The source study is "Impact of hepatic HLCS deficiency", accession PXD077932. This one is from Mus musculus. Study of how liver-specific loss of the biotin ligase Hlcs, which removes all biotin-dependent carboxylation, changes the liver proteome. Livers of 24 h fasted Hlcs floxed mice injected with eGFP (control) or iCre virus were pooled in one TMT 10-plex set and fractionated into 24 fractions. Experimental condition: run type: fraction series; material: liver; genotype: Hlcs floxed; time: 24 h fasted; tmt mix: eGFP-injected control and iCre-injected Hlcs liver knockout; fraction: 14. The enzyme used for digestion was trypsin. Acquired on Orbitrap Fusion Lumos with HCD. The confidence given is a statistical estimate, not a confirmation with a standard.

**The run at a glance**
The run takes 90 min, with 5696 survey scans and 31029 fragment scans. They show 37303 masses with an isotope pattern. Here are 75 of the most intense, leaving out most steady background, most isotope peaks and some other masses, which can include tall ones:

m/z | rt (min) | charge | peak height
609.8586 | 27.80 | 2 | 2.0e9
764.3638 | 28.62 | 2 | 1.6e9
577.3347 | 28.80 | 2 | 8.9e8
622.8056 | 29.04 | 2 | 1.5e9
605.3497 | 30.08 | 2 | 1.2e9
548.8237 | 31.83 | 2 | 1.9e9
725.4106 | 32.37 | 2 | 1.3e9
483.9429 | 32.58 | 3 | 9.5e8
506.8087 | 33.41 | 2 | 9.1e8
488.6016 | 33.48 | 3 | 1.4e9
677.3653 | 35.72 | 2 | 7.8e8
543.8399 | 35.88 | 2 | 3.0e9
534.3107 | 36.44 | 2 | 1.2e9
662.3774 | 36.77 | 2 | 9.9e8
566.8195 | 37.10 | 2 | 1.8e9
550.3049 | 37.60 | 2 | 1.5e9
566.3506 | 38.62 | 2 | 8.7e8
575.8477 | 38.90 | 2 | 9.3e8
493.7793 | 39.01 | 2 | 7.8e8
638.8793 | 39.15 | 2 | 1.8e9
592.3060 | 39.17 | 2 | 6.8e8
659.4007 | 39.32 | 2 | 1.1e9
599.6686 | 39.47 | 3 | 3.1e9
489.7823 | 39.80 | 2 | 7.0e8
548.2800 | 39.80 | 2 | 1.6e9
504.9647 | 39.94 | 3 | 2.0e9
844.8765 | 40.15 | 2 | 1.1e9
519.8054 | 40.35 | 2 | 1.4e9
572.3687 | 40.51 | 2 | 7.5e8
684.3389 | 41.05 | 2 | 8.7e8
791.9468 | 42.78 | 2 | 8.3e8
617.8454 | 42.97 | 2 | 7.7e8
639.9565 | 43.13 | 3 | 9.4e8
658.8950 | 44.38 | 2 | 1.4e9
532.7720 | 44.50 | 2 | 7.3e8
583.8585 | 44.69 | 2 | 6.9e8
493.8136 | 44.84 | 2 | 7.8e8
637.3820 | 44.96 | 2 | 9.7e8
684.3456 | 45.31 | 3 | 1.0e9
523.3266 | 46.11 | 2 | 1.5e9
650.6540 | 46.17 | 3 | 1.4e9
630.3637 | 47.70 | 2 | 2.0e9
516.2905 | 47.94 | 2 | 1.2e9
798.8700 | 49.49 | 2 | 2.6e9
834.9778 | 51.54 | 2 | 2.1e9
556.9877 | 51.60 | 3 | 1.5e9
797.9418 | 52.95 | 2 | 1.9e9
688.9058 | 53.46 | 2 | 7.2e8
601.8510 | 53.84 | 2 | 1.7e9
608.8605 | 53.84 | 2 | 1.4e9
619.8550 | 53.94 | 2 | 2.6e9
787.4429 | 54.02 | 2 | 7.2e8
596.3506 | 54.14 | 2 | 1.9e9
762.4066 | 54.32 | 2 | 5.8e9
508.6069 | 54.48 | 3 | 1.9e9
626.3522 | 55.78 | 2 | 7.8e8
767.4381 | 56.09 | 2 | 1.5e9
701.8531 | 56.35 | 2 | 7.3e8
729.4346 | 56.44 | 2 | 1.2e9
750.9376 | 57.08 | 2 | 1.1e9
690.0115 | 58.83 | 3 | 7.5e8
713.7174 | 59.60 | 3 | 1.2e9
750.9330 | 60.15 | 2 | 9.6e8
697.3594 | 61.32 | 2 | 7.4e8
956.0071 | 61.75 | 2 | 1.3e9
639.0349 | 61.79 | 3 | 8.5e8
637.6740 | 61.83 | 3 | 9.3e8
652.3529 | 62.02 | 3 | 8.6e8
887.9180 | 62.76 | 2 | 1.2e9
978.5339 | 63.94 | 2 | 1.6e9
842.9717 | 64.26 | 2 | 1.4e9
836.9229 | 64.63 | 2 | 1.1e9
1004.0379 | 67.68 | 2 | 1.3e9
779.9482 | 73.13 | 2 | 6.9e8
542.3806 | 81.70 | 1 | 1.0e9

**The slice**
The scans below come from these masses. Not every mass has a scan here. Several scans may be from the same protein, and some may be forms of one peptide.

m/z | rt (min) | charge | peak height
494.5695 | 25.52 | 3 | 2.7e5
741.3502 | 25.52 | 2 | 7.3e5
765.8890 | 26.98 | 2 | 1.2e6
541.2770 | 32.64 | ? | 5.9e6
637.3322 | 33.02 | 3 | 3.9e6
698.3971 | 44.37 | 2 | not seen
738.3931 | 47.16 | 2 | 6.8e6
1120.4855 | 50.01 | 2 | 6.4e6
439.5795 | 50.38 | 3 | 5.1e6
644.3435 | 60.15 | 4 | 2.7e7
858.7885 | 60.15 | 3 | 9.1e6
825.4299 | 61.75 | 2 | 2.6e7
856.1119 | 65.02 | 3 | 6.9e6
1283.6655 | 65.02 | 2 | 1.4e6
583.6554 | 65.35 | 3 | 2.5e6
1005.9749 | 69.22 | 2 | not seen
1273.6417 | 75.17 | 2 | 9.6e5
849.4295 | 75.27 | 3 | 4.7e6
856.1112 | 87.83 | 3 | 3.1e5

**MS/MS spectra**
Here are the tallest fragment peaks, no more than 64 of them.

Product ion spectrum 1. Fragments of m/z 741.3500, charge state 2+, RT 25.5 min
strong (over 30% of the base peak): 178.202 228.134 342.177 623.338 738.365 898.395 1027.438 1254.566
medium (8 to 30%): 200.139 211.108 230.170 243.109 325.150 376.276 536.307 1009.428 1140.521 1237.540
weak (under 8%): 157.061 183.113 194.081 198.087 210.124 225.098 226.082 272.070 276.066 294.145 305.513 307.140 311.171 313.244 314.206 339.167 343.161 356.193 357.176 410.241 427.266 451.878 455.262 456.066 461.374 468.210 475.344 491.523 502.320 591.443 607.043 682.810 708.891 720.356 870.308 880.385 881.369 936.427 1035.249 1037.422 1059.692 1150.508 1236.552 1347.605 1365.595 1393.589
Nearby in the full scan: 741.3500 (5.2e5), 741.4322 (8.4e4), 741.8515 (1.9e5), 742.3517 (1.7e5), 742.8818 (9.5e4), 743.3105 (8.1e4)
Matched peaks: a_2 at 200.139; b_2-18 at 210.124; b_2-17 at 211.108; b_2 at 228.134; tag ion at 230.170; int. QN at 243.109; int. C(cam)D at 276.066; b_3-17 at 325.150; int. NIE-18 at 339.167; b_3 at 342.177; int. QNI at 356.193; int. NIE at 357.176; y_1 at 376.276; a_4 at 427.266; b_4 at 455.262; y_2 at 536.307; y_3 at 623.338; y_9-18(2+) at 682.810; y_4-18 at 720.356; y_4 at 738.365; y_5-18 at 880.385; y_5-17 at 881.369; y_5 at 898.395; y_6-18 at 1009.428; y_6 at 1027.438; y_7 at 1140.521; y_8-18 at 1236.552; y_8-17 at 1237.540; y_8 at 1254.566; y_9-17 at 1365.595
Top hit: VQNIEC(cam)DSC(cam)K(tmt) (99%)
Protein: Protein FAM185A (Fam185a, Q7TPD2)

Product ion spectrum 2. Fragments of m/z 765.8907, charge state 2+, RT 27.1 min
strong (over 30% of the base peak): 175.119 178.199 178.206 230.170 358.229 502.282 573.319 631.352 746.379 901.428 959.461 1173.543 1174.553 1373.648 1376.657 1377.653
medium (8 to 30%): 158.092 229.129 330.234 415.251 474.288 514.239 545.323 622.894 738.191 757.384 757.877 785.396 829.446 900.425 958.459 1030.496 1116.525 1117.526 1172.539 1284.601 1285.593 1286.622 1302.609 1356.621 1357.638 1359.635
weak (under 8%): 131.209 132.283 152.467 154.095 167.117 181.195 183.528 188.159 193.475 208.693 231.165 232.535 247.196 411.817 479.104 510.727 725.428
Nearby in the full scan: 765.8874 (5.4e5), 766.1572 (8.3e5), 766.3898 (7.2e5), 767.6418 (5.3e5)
Matched peaks: y_1-17 at 158.092; y_1 at 175.119; y_2-17 at 229.129; tag ion at 230.170; a_1 at 330.234; b_1 at 358.229; b_2 at 415.251; a_3 at 474.288; b_3 at 502.282; a_4 at 545.323; b_4 at 573.319; y_7 at 631.352; y_8 at 746.379; b_6 at 785.396; b_7 at 900.425; b_7 isotope at 901.428; y_10 at 958.459; y_12 at 1116.525; y_12 isotope at 1117.526; b_11 at 1172.539; y_13 at 1173.543; y_13 isotope at 1174.553
Top hit: (tmt)-QGSAPDDSGAGLAR (99%)
Protein: Protein FAM185A (Fam185a, Q7TPD2)

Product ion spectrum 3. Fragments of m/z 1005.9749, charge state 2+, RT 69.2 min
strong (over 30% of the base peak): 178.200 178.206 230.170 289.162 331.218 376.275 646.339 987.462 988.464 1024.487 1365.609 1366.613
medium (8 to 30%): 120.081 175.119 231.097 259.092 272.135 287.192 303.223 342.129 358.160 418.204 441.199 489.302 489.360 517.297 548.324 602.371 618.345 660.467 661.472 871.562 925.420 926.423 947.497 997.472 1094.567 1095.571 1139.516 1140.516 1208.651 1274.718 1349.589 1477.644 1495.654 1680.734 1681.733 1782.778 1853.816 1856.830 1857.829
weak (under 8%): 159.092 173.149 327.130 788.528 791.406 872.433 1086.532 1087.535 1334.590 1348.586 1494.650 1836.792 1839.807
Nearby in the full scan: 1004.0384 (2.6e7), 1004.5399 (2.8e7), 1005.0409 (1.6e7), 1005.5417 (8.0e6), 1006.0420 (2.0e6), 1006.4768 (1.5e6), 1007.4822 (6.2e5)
Matched peaks: immonium F at 120.081; immonium W at 159.092; y_1 at 175.119; tag ion at 230.170; y_2-17 at 272.135; y_2 at 289.162; a_1 at 303.223; b_1 at 331.218; int. PED at 342.129; y_3 at 418.204; int. PEDV at 441.199; a_2 at 489.302; b_2 at 517.297; a_3 at 618.345; b_3 at 646.339; b_5 at 872.433; y_7 at 925.420; y_7 isotope at 926.423; b_6 at 987.462; b_6 isotope at 988.464; y_8 at 1024.487; b_7 at 1086.532; b_7 isotope at 1087.535; y_9 at 1139.516; y_9 isotope at 1140.516; y_11-17 at 1348.586; y_11-17 isotope at 1349.589; y_11 at 1365.609; y_12 at 1494.650; y_13 at 1680.734
Top hit: (tmt)-TWEPEDVC(cam)SFLENR (99%)
Protein: Deoxynucleoside triphosphate triphosphohydrolase SAMHD1 (Samhd1, Q60710)

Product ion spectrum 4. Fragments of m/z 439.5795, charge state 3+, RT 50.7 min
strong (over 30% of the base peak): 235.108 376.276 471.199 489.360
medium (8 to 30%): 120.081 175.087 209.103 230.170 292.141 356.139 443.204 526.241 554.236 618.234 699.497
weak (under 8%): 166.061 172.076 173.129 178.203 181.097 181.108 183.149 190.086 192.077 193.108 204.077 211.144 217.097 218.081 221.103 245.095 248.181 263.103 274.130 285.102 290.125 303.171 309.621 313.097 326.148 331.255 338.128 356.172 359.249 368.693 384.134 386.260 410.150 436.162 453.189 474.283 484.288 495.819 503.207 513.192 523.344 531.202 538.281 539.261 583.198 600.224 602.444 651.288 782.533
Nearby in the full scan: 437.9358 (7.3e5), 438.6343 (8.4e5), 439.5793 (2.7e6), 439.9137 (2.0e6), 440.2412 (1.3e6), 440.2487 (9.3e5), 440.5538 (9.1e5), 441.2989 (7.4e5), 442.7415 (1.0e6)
Matched peaks: immonium F at 120.081; int. AH-28 at 181.108; int. PL-28 at 183.149; int. AH at 209.103; int. PL at 211.144; tag ion at 230.170; a_2 at 235.108; b_2-18 at 245.095; b_2 at 263.103; int. HM(ox) at 285.102; b_5(2+) at 309.621; int. AHM(ox) at 356.139; int. FAH at 356.172; y_1-17 at 359.249; y_1 at 376.276; a_4 at 443.204; b_4-18 at 453.189; b_4 at 471.199; y_2 at 489.360; int. FAHM(ox) at 503.207; b_5-64 at 554.236; b_5-18 at 600.224; y_3 at 602.444; b_5 at 618.234; b_6-64 at 651.288; y_4 at 699.497; y_5-64 at 782.533
Top hit: DFAHM(ox)PLLK(tmt) (99%)
Protein: Sterol 26-hydroxylase, mitochondrial (Cyp27a1, Q9DBG1)

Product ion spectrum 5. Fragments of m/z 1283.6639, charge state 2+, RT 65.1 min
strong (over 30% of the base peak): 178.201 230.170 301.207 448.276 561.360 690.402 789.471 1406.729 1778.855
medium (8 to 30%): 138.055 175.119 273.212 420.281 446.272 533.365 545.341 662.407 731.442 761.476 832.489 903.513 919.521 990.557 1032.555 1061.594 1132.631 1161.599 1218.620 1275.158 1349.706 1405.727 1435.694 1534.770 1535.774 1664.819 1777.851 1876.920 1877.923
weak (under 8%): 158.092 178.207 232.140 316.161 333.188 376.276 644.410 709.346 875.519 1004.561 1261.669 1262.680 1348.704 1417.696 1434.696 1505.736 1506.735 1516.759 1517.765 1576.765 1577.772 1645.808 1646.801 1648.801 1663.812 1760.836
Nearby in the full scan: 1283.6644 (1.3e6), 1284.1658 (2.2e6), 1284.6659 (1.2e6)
Matched peaks: y_1-17 at 158.092; y_1 at 175.119; tag ion at 230.170; y_2 at 232.140; a_1 at 273.212; b_1 at 301.207; y_3-17 at 316.161; y_3 at 333.188; a_2 at 420.281; y_4 at 446.272; b_2 at 448.276; a_3 at 533.365; y_5 at 545.341; b_3 at 561.360; y_6 at 644.410; a_4 at 662.407; b_4 at 690.402; y_7 at 731.442; a_5 at 761.476; b_5 at 789.471; y_8 at 832.489; a_6 at 875.519; b_6 at 903.513; y_9 at 919.521; y_10 at 990.557; a_7 at 1004.561; b_7 at 1032.555; y_11 at 1061.594; y_12 at 1132.631; b_8 at 1161.599; b_9 at 1218.620; y_13 at 1261.669; y_13 isotope at 1262.680; p-17(2+) at 1275.158; y_14 at 1348.704; y_14 isotope at 1349.706; y_15 at 1405.727; y_15 isotope at 1406.729; b_11 at 1434.696; b_11 isotope at 1435.694; b_12 at 1505.736; b_12 isotope at 1506.735; y_16-18 at 1516.759; y_16-18 isotope at 1517.765; y_16 at 1534.770; y_16 isotope at 1535.774; b_13 at 1576.765; b_13 isotope at 1577.772; y_17-18 at 1645.808; y_17-18 isotope at 1646.801; y_17 at 1663.812; y_18-17 at 1760.836; y_18 at 1777.851; y_19 at 1876.920; y_19 isotope at 1877.923
Top hit: (tmt)-AFLEVNEEGSEAAASTSVVITGR (99%)
Protein: Antithrombin-III (Serpinc1, P32261)

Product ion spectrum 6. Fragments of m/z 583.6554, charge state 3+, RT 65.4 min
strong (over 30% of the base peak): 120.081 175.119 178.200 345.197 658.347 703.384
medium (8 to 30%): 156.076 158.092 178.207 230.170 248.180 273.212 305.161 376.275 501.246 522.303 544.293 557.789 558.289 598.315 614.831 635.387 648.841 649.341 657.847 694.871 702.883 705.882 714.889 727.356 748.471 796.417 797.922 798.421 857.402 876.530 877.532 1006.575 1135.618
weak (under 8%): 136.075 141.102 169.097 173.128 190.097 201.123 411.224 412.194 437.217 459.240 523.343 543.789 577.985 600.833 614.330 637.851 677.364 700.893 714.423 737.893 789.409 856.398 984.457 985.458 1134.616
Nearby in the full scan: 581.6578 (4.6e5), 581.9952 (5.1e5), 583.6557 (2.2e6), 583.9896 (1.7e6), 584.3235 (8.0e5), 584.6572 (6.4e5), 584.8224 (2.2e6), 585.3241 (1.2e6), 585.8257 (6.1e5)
Matched peaks: immonium F at 120.081; y_1-17 at 158.092; int. IS-28 at 173.128; y_1 at 175.119; int. IS at 201.123; tag ion at 230.170; y_2-17 at 305.161; b_1 at 345.197; b_5(2+) at 437.217; b_2 at 459.240; b_6(2+) at 501.246; y_4 at 522.303; b_7(2+) at 557.789; b_3-17 at 598.315; b_8(2+) at 614.330; y_5 at 635.387; b_9-18(2+) at 648.841; b_9(2+) at 657.847; y_11(2+) at 702.883; b_10-17(2+) at 705.882; b_4-17 at 727.356; y_6 at 748.471; b_5-17 at 856.398; y_7 at 876.530; b_6-17 at 984.457; b_6-17 isotope at 985.458; y_9 at 1134.616
Top hit: (tmt)-N(deam)NREEQIISLFR (99%)
Protein: Endoribonuclease LACTB2 (Lactb2, Q99KR3)

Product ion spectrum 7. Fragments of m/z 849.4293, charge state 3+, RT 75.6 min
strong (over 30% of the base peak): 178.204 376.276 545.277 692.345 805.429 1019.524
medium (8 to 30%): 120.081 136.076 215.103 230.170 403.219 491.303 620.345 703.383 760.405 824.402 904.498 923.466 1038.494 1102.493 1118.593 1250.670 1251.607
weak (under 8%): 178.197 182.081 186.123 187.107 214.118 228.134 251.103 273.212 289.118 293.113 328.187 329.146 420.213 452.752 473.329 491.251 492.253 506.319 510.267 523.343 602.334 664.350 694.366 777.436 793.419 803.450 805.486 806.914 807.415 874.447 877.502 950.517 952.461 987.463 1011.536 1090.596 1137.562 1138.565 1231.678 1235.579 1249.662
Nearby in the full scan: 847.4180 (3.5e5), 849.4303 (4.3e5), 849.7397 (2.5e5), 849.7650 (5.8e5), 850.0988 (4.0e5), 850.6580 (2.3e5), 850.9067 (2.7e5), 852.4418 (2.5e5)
Matched peaks: immonium F at 120.081; immonium Y at 136.076; int. NV-28 at 186.123; int. VD-28 at 187.107; int. NV at 214.118; int. VD at 215.103; int. IN at 228.134; tag ion at 230.170; a_1 at 273.212; int. IVD at 328.187; int. NVD at 329.146; y_1 at 376.276; y_2 at 491.303; b_3 at 545.277; y_3-18 at 602.334; y_3 at 620.345; a_4 at 664.350; b_4 at 692.345; y_4-64 at 703.383; y_5-64 at 760.405; a_5 at 777.436; b_5 at 805.429; y_5 at 824.402; b_6 at 904.498; y_6-64 at 923.466; y_6 at 987.463; b_7 at 1019.524; y_7-64 at 1038.494; a_8 at 1090.596; y_7 at 1102.493; b_8 at 1118.593; y_8-64 at 1137.562; y_8-64 isotope at 1138.565; b_9 at 1231.678; y_9-64 at 1251.607
Top hit: (tmt)-AEDFIVDVINVDYGM(ox)EDK(tmt) (99%)
Protein: Deoxynucleoside triphosphate triphosphohydrolase SAMHD1 (Samhd1, Q60710)

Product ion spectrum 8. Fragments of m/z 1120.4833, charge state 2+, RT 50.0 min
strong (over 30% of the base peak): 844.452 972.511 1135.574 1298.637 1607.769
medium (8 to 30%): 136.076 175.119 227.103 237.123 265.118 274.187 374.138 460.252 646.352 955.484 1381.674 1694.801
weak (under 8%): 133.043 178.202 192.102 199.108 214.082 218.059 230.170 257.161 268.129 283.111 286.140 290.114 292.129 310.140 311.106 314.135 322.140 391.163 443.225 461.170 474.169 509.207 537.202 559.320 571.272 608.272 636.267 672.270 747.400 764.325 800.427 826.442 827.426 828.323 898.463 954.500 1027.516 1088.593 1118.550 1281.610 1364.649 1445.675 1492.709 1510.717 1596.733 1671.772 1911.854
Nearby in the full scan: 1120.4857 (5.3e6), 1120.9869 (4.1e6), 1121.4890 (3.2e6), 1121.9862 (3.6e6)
Matched peaks: immonium C(cam) at 133.043; immonium Y at 136.076; y_1 at 175.119; int. PT at 199.108; int. GC(cam) at 218.059; int. PE at 227.103; a_2 at 237.123; y_2-17 at 257.161; b_2 at 265.118; int. PTS-18 at 268.129; y_2 at 274.187; int. M(ox)Y-28 at 283.111; int. PTS at 286.140; int. YQ at 292.129; int. M(ox)Y at 311.106; int. SPE at 314.135; b_3 at 322.140; int. PEM(ox) at 374.138; y_4-17 at 443.225; y_4 at 460.252; int. SPEM(ox) at 461.170; int. M(ox)YY at 474.169; int. PEM(ox)Y at 537.202; y_5 at 559.320; int. PTSVGE at 571.272; y_6 at 646.352; y_7 at 747.400; y_8-18 at 826.442; y_8-17 at 827.426; int. PEM(ox)YYQ at 828.323; y_8 at 844.452; y_9-18 at 954.500; y_9-17 at 955.484; y_9 at 972.511; y_10-17 at 1118.550; y_10 at 1135.574; y_11-17 at 1281.610; y_11 at 1298.637; y_12-64 at 1381.674; y_12 at 1445.675; y_13-64 at 1510.717; y_14-64 at 1607.769; y_14 at 1671.772; y_15-64 at 1694.801; y_17-64 at 1911.854
Top hit: TYGC(cam)SPEM(ox)YYQPTSVGEVR (99%)
Protein: L-gulonolactone oxidase (Gulo, P58710)

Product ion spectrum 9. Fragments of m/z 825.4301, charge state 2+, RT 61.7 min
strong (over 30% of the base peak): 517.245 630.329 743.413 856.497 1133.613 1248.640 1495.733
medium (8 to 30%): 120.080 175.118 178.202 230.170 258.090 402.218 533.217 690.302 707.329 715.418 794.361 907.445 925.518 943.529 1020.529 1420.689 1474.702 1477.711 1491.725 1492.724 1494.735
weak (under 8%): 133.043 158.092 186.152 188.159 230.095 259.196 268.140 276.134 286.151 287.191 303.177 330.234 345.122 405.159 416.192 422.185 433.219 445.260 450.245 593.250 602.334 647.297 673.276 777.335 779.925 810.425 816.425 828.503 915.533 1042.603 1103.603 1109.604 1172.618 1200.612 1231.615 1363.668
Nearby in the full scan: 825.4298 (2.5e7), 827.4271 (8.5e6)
Matched peaks: immonium F at 120.080; immonium C(cam) at 133.043; y_1-17 at 158.092; y_1 at 175.118; int. PC(cam)-28 at 230.095; tag ion at 230.170; int. PC(cam) at 258.090; a_1 at 259.196; int. FQ at 276.134; y_2-17 at 286.151; b_1 at 287.191; y_2 at 303.177; int. SPC(cam) at 345.122; b_2 at 402.218; int. PC(cam)F at 405.159; y_3-17 at 433.219; y_3 at 450.245; b_3 at 517.245; int. PC(cam)FQ at 533.217; y_4-17 at 593.250; a_4 at 602.334; b_4 at 630.329; y_5-17 at 690.302; y_5 at 707.329; a_5 at 715.418; b_5 at 743.413; y_6-17 at 777.335; y_6 at 794.361; p-18(2+) at 816.425; a_6 at 828.503; b_6 at 856.497; y_7 at 907.445; a_7 at 915.533; b_7-18 at 925.518; b_7 at 943.529; y_8 at 1020.529; y_9 at 1133.613; a_9 at 1172.618; b_9 at 1200.612; y_10-17 at 1231.615; y_10 at 1248.640; y_11 at 1363.668
Top hit: (tmt)-GDDILLSPC(cam)FQR (99%)
Protein: L-gulonolactone oxidase (Gulo, P58710)

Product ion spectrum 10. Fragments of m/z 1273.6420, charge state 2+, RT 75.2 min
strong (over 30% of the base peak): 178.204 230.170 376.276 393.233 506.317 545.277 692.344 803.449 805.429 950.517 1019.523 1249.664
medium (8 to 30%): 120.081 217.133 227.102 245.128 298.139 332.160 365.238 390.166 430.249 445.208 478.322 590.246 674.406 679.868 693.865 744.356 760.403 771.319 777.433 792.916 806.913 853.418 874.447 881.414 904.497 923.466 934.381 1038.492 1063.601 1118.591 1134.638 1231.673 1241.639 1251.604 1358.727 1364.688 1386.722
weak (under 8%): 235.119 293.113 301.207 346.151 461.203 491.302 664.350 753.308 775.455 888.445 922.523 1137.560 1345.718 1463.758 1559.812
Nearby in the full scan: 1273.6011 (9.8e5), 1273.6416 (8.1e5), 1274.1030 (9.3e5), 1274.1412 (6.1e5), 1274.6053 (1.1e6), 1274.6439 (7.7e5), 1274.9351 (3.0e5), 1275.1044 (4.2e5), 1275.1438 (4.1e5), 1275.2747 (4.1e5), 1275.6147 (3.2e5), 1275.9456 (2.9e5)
Same neutral mass as scan 7, at another charge and at about the same time. The peaks in common include that scan's b_4, b_5, b_6, b_7, b_8, b_9, y_1 and y_2.
Matched peaks: immonium F at 120.081; tag ion at 230.170; b_1 at 301.207; y_1 at 376.276; b_2 at 430.249; y_2 at 491.302; b_3 at 545.277; a_4 at 664.350; b_4 at 692.344; y_5-64 at 760.403; a_5 at 777.433; b_5 at 805.429; b_6 at 904.497; y_6-64 at 923.466; b_7 at 1019.523; y_7-64 at 1038.492; b_8 at 1118.591; y_8-64 at 1137.560; b_9 at 1231.673; p-64(2+) at 1241.639; y_9-64 at 1251.604; b_10 at 1345.718; y_10-64 at 1364.688; y_11-64 at 1463.758; b_12 at 1559.812
Top hit: (tmt)-AEDFIVDVINVDYGM(ox)EDK(tmt) (99%)
Protein: Deoxynucleoside triphosphate triphosphohydrolase SAMHD1 (Samhd1, Q60710)
Likely also present: (tmt)-YLPAEFLADHPEYPFSEEY/2 at m/z 1273.60, with b_2 at 506.317; b_4 at 674.406; y_6 at 771.319; b_5 at 803.449; y_7 at 934.381; b_6 at 950.517; b_7 at 1063.601; b_8 at 1134.638; b_9 at 1249.664; b_10 at 1386.722

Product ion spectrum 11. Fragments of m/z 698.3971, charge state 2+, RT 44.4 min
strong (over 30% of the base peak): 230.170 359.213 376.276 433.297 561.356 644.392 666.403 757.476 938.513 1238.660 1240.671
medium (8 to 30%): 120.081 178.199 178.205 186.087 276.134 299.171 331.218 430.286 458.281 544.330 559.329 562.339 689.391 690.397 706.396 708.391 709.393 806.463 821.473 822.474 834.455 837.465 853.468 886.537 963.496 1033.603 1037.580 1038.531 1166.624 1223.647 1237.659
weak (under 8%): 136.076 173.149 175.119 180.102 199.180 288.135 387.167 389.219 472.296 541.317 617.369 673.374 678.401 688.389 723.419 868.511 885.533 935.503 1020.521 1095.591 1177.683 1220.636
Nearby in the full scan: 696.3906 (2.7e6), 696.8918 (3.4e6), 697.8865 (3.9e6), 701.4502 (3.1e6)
Matched peaks: immonium F at 120.081; tag ion at 230.170; int. FQ at 276.134; a_1 at 331.218; b_1 at 359.213; y_1 at 376.276; a_2 at 430.286; y_2 at 433.297; b_2 at 458.281; b_3-18 at 541.317; y_3-18 at 544.330; b_3 at 559.329; y_3 at 562.339; y_4-17 at 673.374; a_4 at 678.401; b_4-18 at 688.389; p-18(2+) at 689.391; y_4 at 690.397; b_4 at 706.396; a_5 at 806.463; b_5 at 834.455; y_5 at 837.465; a_6 at 935.503; y_6 at 938.513; b_6 at 963.496; b_7 at 1020.521; y_7 at 1037.580
Top hit: (tmt)-EVTFQEGK(tmt) (99%)
Protein: Ras-related protein Rab-17 (Rab17, P35292)

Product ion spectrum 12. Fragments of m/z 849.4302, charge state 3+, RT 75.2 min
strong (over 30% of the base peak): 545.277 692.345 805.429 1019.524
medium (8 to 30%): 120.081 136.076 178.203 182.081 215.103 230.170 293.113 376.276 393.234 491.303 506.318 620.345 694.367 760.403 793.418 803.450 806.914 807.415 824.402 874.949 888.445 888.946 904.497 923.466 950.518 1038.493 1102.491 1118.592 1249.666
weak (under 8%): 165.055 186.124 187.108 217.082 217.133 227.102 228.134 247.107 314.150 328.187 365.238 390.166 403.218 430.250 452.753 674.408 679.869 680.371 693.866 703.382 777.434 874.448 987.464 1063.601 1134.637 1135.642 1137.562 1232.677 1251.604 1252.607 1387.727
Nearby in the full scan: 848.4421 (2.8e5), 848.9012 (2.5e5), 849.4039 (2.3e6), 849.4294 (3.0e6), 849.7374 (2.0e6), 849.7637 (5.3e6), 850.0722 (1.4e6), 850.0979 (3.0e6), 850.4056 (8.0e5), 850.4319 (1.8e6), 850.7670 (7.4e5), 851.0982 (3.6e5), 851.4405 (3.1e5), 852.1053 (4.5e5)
Same neutral mass as scan 10, in a different charge state and at about the same time. The peaks in common include that scan's b_3, b_4, b_5, b_6, b_7, b_8, y_1 and y_2.
Matched peaks: immonium F at 120.081; immonium Y at 136.076; int. VD-28 at 187.108; int. VD at 215.103; int. IN at 228.134; tag ion at 230.170; int. IVD at 328.187; y_1 at 376.276; b_2 at 430.250; y_2 at 491.303; b_3 at 545.277; y_3 at 620.345; b_4 at 692.345; y_4-64 at 703.382; y_5-64 at 760.403; a_5 at 777.434; b_5 at 805.429; y_5 at 824.402; b_6 at 904.497; y_6-64 at 923.466; y_6 at 987.464; b_7 at 1019.524; y_7-64 at 1038.493; y_7 at 1102.491; b_8 at 1118.592; y_8-64 at 1137.562; y_9-64 at 1251.604; y_9-64 isotope at 1252.607
Top hit: (tmt)-AEDFIVDVINVDYGM(ox)EDK(tmt) (99%)
Protein: Deoxynucleoside triphosphate triphosphohydrolase SAMHD1 (Samhd1, Q60710)
Likely also present: (tmt)-YLPAEFLADHPEYPFSEEY/3 at m/z 849.40, with y_1 at 182.081; b_2 at 506.318; b_4 at 674.408; b_5 at 803.450; b_6 at 950.518; b_7 at 1063.601; b_8 at 1134.637; b_9 at 1249.666

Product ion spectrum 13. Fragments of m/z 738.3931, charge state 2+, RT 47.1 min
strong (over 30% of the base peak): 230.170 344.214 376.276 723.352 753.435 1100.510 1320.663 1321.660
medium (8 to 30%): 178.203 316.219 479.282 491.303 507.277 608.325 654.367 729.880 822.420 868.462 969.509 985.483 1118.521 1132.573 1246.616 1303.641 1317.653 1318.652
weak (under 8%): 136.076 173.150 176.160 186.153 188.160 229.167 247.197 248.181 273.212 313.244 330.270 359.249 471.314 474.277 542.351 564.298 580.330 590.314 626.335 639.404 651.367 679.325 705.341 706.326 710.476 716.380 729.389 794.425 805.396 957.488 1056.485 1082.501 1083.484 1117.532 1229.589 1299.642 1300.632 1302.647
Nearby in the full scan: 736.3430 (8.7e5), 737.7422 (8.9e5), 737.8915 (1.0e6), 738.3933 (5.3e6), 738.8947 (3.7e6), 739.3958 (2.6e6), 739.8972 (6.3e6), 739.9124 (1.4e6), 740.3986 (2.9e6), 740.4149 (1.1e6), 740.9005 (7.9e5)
Matched peaks: immonium Y at 136.076; tag ion at 230.170; a_1 at 316.219; b_1 at 344.214; y_1-17 at 359.249; y_1 at 376.276; y_2-17 at 474.277; a_2 at 479.282; y_2 at 491.303; b_2 at 507.277; a_3 at 580.330; b_3-18 at 590.314; b_3 at 608.325; y_3 at 654.367; b_4-18 at 705.341; b_4-17 at 706.326; b_4 at 723.352; p-18(2+) at 729.389; p-17(2+) at 729.880; y_4 at 753.435; a_5 at 794.425; b_5-17 at 805.396; b_5 at 822.420; y_5 at 868.462; a_6 at 957.488; y_6 at 969.509; b_6 at 985.483; b_7-18 at 1082.501; b_7-17 at 1083.484; b_7 at 1100.510; y_7 at 1132.573
Top hit: (tmt)-NYTDVYDK(tmt) (99%)
Protein: Guanine deaminase (Gda, Q9R111)

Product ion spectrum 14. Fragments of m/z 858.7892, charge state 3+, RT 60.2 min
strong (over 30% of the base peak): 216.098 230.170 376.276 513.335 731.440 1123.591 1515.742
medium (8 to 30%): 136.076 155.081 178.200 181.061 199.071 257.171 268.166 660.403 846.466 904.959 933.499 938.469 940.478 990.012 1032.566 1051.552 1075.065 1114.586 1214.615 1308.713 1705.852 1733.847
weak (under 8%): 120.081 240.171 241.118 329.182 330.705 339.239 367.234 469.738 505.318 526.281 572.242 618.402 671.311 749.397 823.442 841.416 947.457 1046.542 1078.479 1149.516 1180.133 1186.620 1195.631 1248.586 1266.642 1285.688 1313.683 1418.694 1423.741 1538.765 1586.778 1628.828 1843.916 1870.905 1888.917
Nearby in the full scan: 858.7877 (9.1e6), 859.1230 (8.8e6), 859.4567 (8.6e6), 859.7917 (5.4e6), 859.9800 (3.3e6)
Matched peaks: immonium F at 120.081; immonium Y at 136.076; int. PG at 155.081; b_2-17 at 199.071; b_2 at 216.098; tag ion at 230.170; y_2(2+) at 257.171; int. LPG at 268.166; b_3 at 329.182; y_3(2+) at 330.705; int. PGIV at 367.234; y_1 at 376.276; y_2 at 513.335; y_3 at 660.403; y_4 at 731.440; y_19(3+) at 749.397; y_5 at 846.466; y_14(2+) at 904.959; y_6 at 933.499; y_15(2+) at 940.478; y_16(2+) at 990.012; y_7 at 1032.566; y_18(2+) at 1075.065; y_19-18(2+) at 1114.586; y_19(2+) at 1123.591; y_20(2+) at 1180.133; y_8 at 1195.631; b_13 at 1266.642; y_9 at 1308.713; y_10 at 1423.741; y_11 at 1538.765; b_18 at 1843.916
Top hit: SQLPGIVAGGRDDLYVSDAFHK(tmt) (99%)
Protein: Antithrombin-III (Serpinc1, P32261)

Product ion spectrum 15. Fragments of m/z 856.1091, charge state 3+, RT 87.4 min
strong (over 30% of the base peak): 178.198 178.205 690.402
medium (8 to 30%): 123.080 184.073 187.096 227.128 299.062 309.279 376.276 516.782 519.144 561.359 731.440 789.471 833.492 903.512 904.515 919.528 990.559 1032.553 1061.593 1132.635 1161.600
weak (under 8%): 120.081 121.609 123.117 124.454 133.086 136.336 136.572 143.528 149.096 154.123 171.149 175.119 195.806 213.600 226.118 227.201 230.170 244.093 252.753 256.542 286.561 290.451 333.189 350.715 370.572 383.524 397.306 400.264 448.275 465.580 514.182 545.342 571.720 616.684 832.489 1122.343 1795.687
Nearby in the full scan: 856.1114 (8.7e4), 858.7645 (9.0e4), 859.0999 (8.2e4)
Same neutral mass as scan 5, at another charge, but 22 min later. Recurring here: that scan's y_3, y_5, y_7, y_8, y_9, y_10, y_11 and y_12.
Matched peaks: immonium F at 120.081; y_1 at 175.119; tag ion at 230.170; y_3 at 333.189; b_2 at 448.275; y_5 at 545.342; b_3 at 561.359; b_4 at 690.402; y_7 at 731.440; b_5 at 789.471; y_8 at 832.489; b_6 at 903.512; y_9 at 919.528; y_10 at 990.559; b_7 at 1032.553; y_11 at 1061.593; y_12 at 1132.635; b_8 at 1161.600
Top hit: (tmt)-AFLEVNEEGSEAAASTSVVITGR (99%)
Protein: Antithrombin-III (Serpinc1, P32261)

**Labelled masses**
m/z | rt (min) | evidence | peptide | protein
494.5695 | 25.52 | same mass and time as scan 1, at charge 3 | VQNIEC(cam)DSC(cam)K(tmt) | Fam185a
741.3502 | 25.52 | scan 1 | VQNIEC(cam)DSC(cam)K(tmt) | Fam185a
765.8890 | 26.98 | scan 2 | (tmt)-QGSAPDDSGAGLAR | Fam185a
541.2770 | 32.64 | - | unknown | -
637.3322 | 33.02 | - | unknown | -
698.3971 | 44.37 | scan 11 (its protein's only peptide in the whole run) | (tmt)-EVTFQEGK(tmt) | Rab17 (rests on one peptide)
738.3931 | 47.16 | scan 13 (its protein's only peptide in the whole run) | (tmt)-NYTDVYDK(tmt) | Gda (rests on one peptide)
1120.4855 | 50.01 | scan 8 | TYGC(cam)SPEM(ox)YYQPTSVGEVR | Gulo
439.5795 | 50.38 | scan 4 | DFAHM(ox)PLLK(tmt) | Cyp27a1
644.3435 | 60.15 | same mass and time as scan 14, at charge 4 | SQLPGIVAGGRDDLYVSDAFHK(tmt) | Serpinc1
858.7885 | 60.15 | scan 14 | SQLPGIVAGGRDDLYVSDAFHK(tmt) | Serpinc1
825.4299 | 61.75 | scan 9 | (tmt)-GDDILLSPC(cam)FQR | Gulo
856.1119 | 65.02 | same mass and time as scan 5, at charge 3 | (tmt)-AFLEVNEEGSEAAASTSVVITGR | Serpinc1
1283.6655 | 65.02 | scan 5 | (tmt)-AFLEVNEEGSEAAASTSVVITGR | Serpinc1
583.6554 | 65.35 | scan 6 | (tmt)-N(deam)NREEQIISLFR | Lactb2
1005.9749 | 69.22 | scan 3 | (tmt)-TWEPEDVC(cam)SFLENR | Samhd1
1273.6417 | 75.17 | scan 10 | (tmt)-AEDFIVDVINVDYGM(ox)EDK(tmt) | Samhd1
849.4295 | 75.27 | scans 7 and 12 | (tmt)-AEDFIVDVINVDYGM(ox)EDK(tmt) | Samhd1
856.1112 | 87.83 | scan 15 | (tmt)-AFLEVNEEGSEAAASTSVVITGR | Serpinc1

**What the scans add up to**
- Scans 1 and 2: 2 peptides of Protein FAM185A (Fam185a, Q7TPD2). These scans cover residues 34-47 and 150-159 of its 378 residues.
- Scans 3, 7, 10 and 12: 2 peptides of Deoxynucleoside triphosphate triphosphohydrolase SAMHD1 (Samhd1, Q60710). These scans cover residues 76-89 and 537-554 of its 658 residues.
- Scans 5, 14 and 15: 2 peptides of Antithrombin-III (Serpinc1, P32261). These scans cover residues 382-426 of its 465 residues.
- Scans 8 and 9: 2 peptides of L-gulonolactone oxidase (Gulo, P58710). These scans cover residues 16-34 and 346-357 of its 440 residues.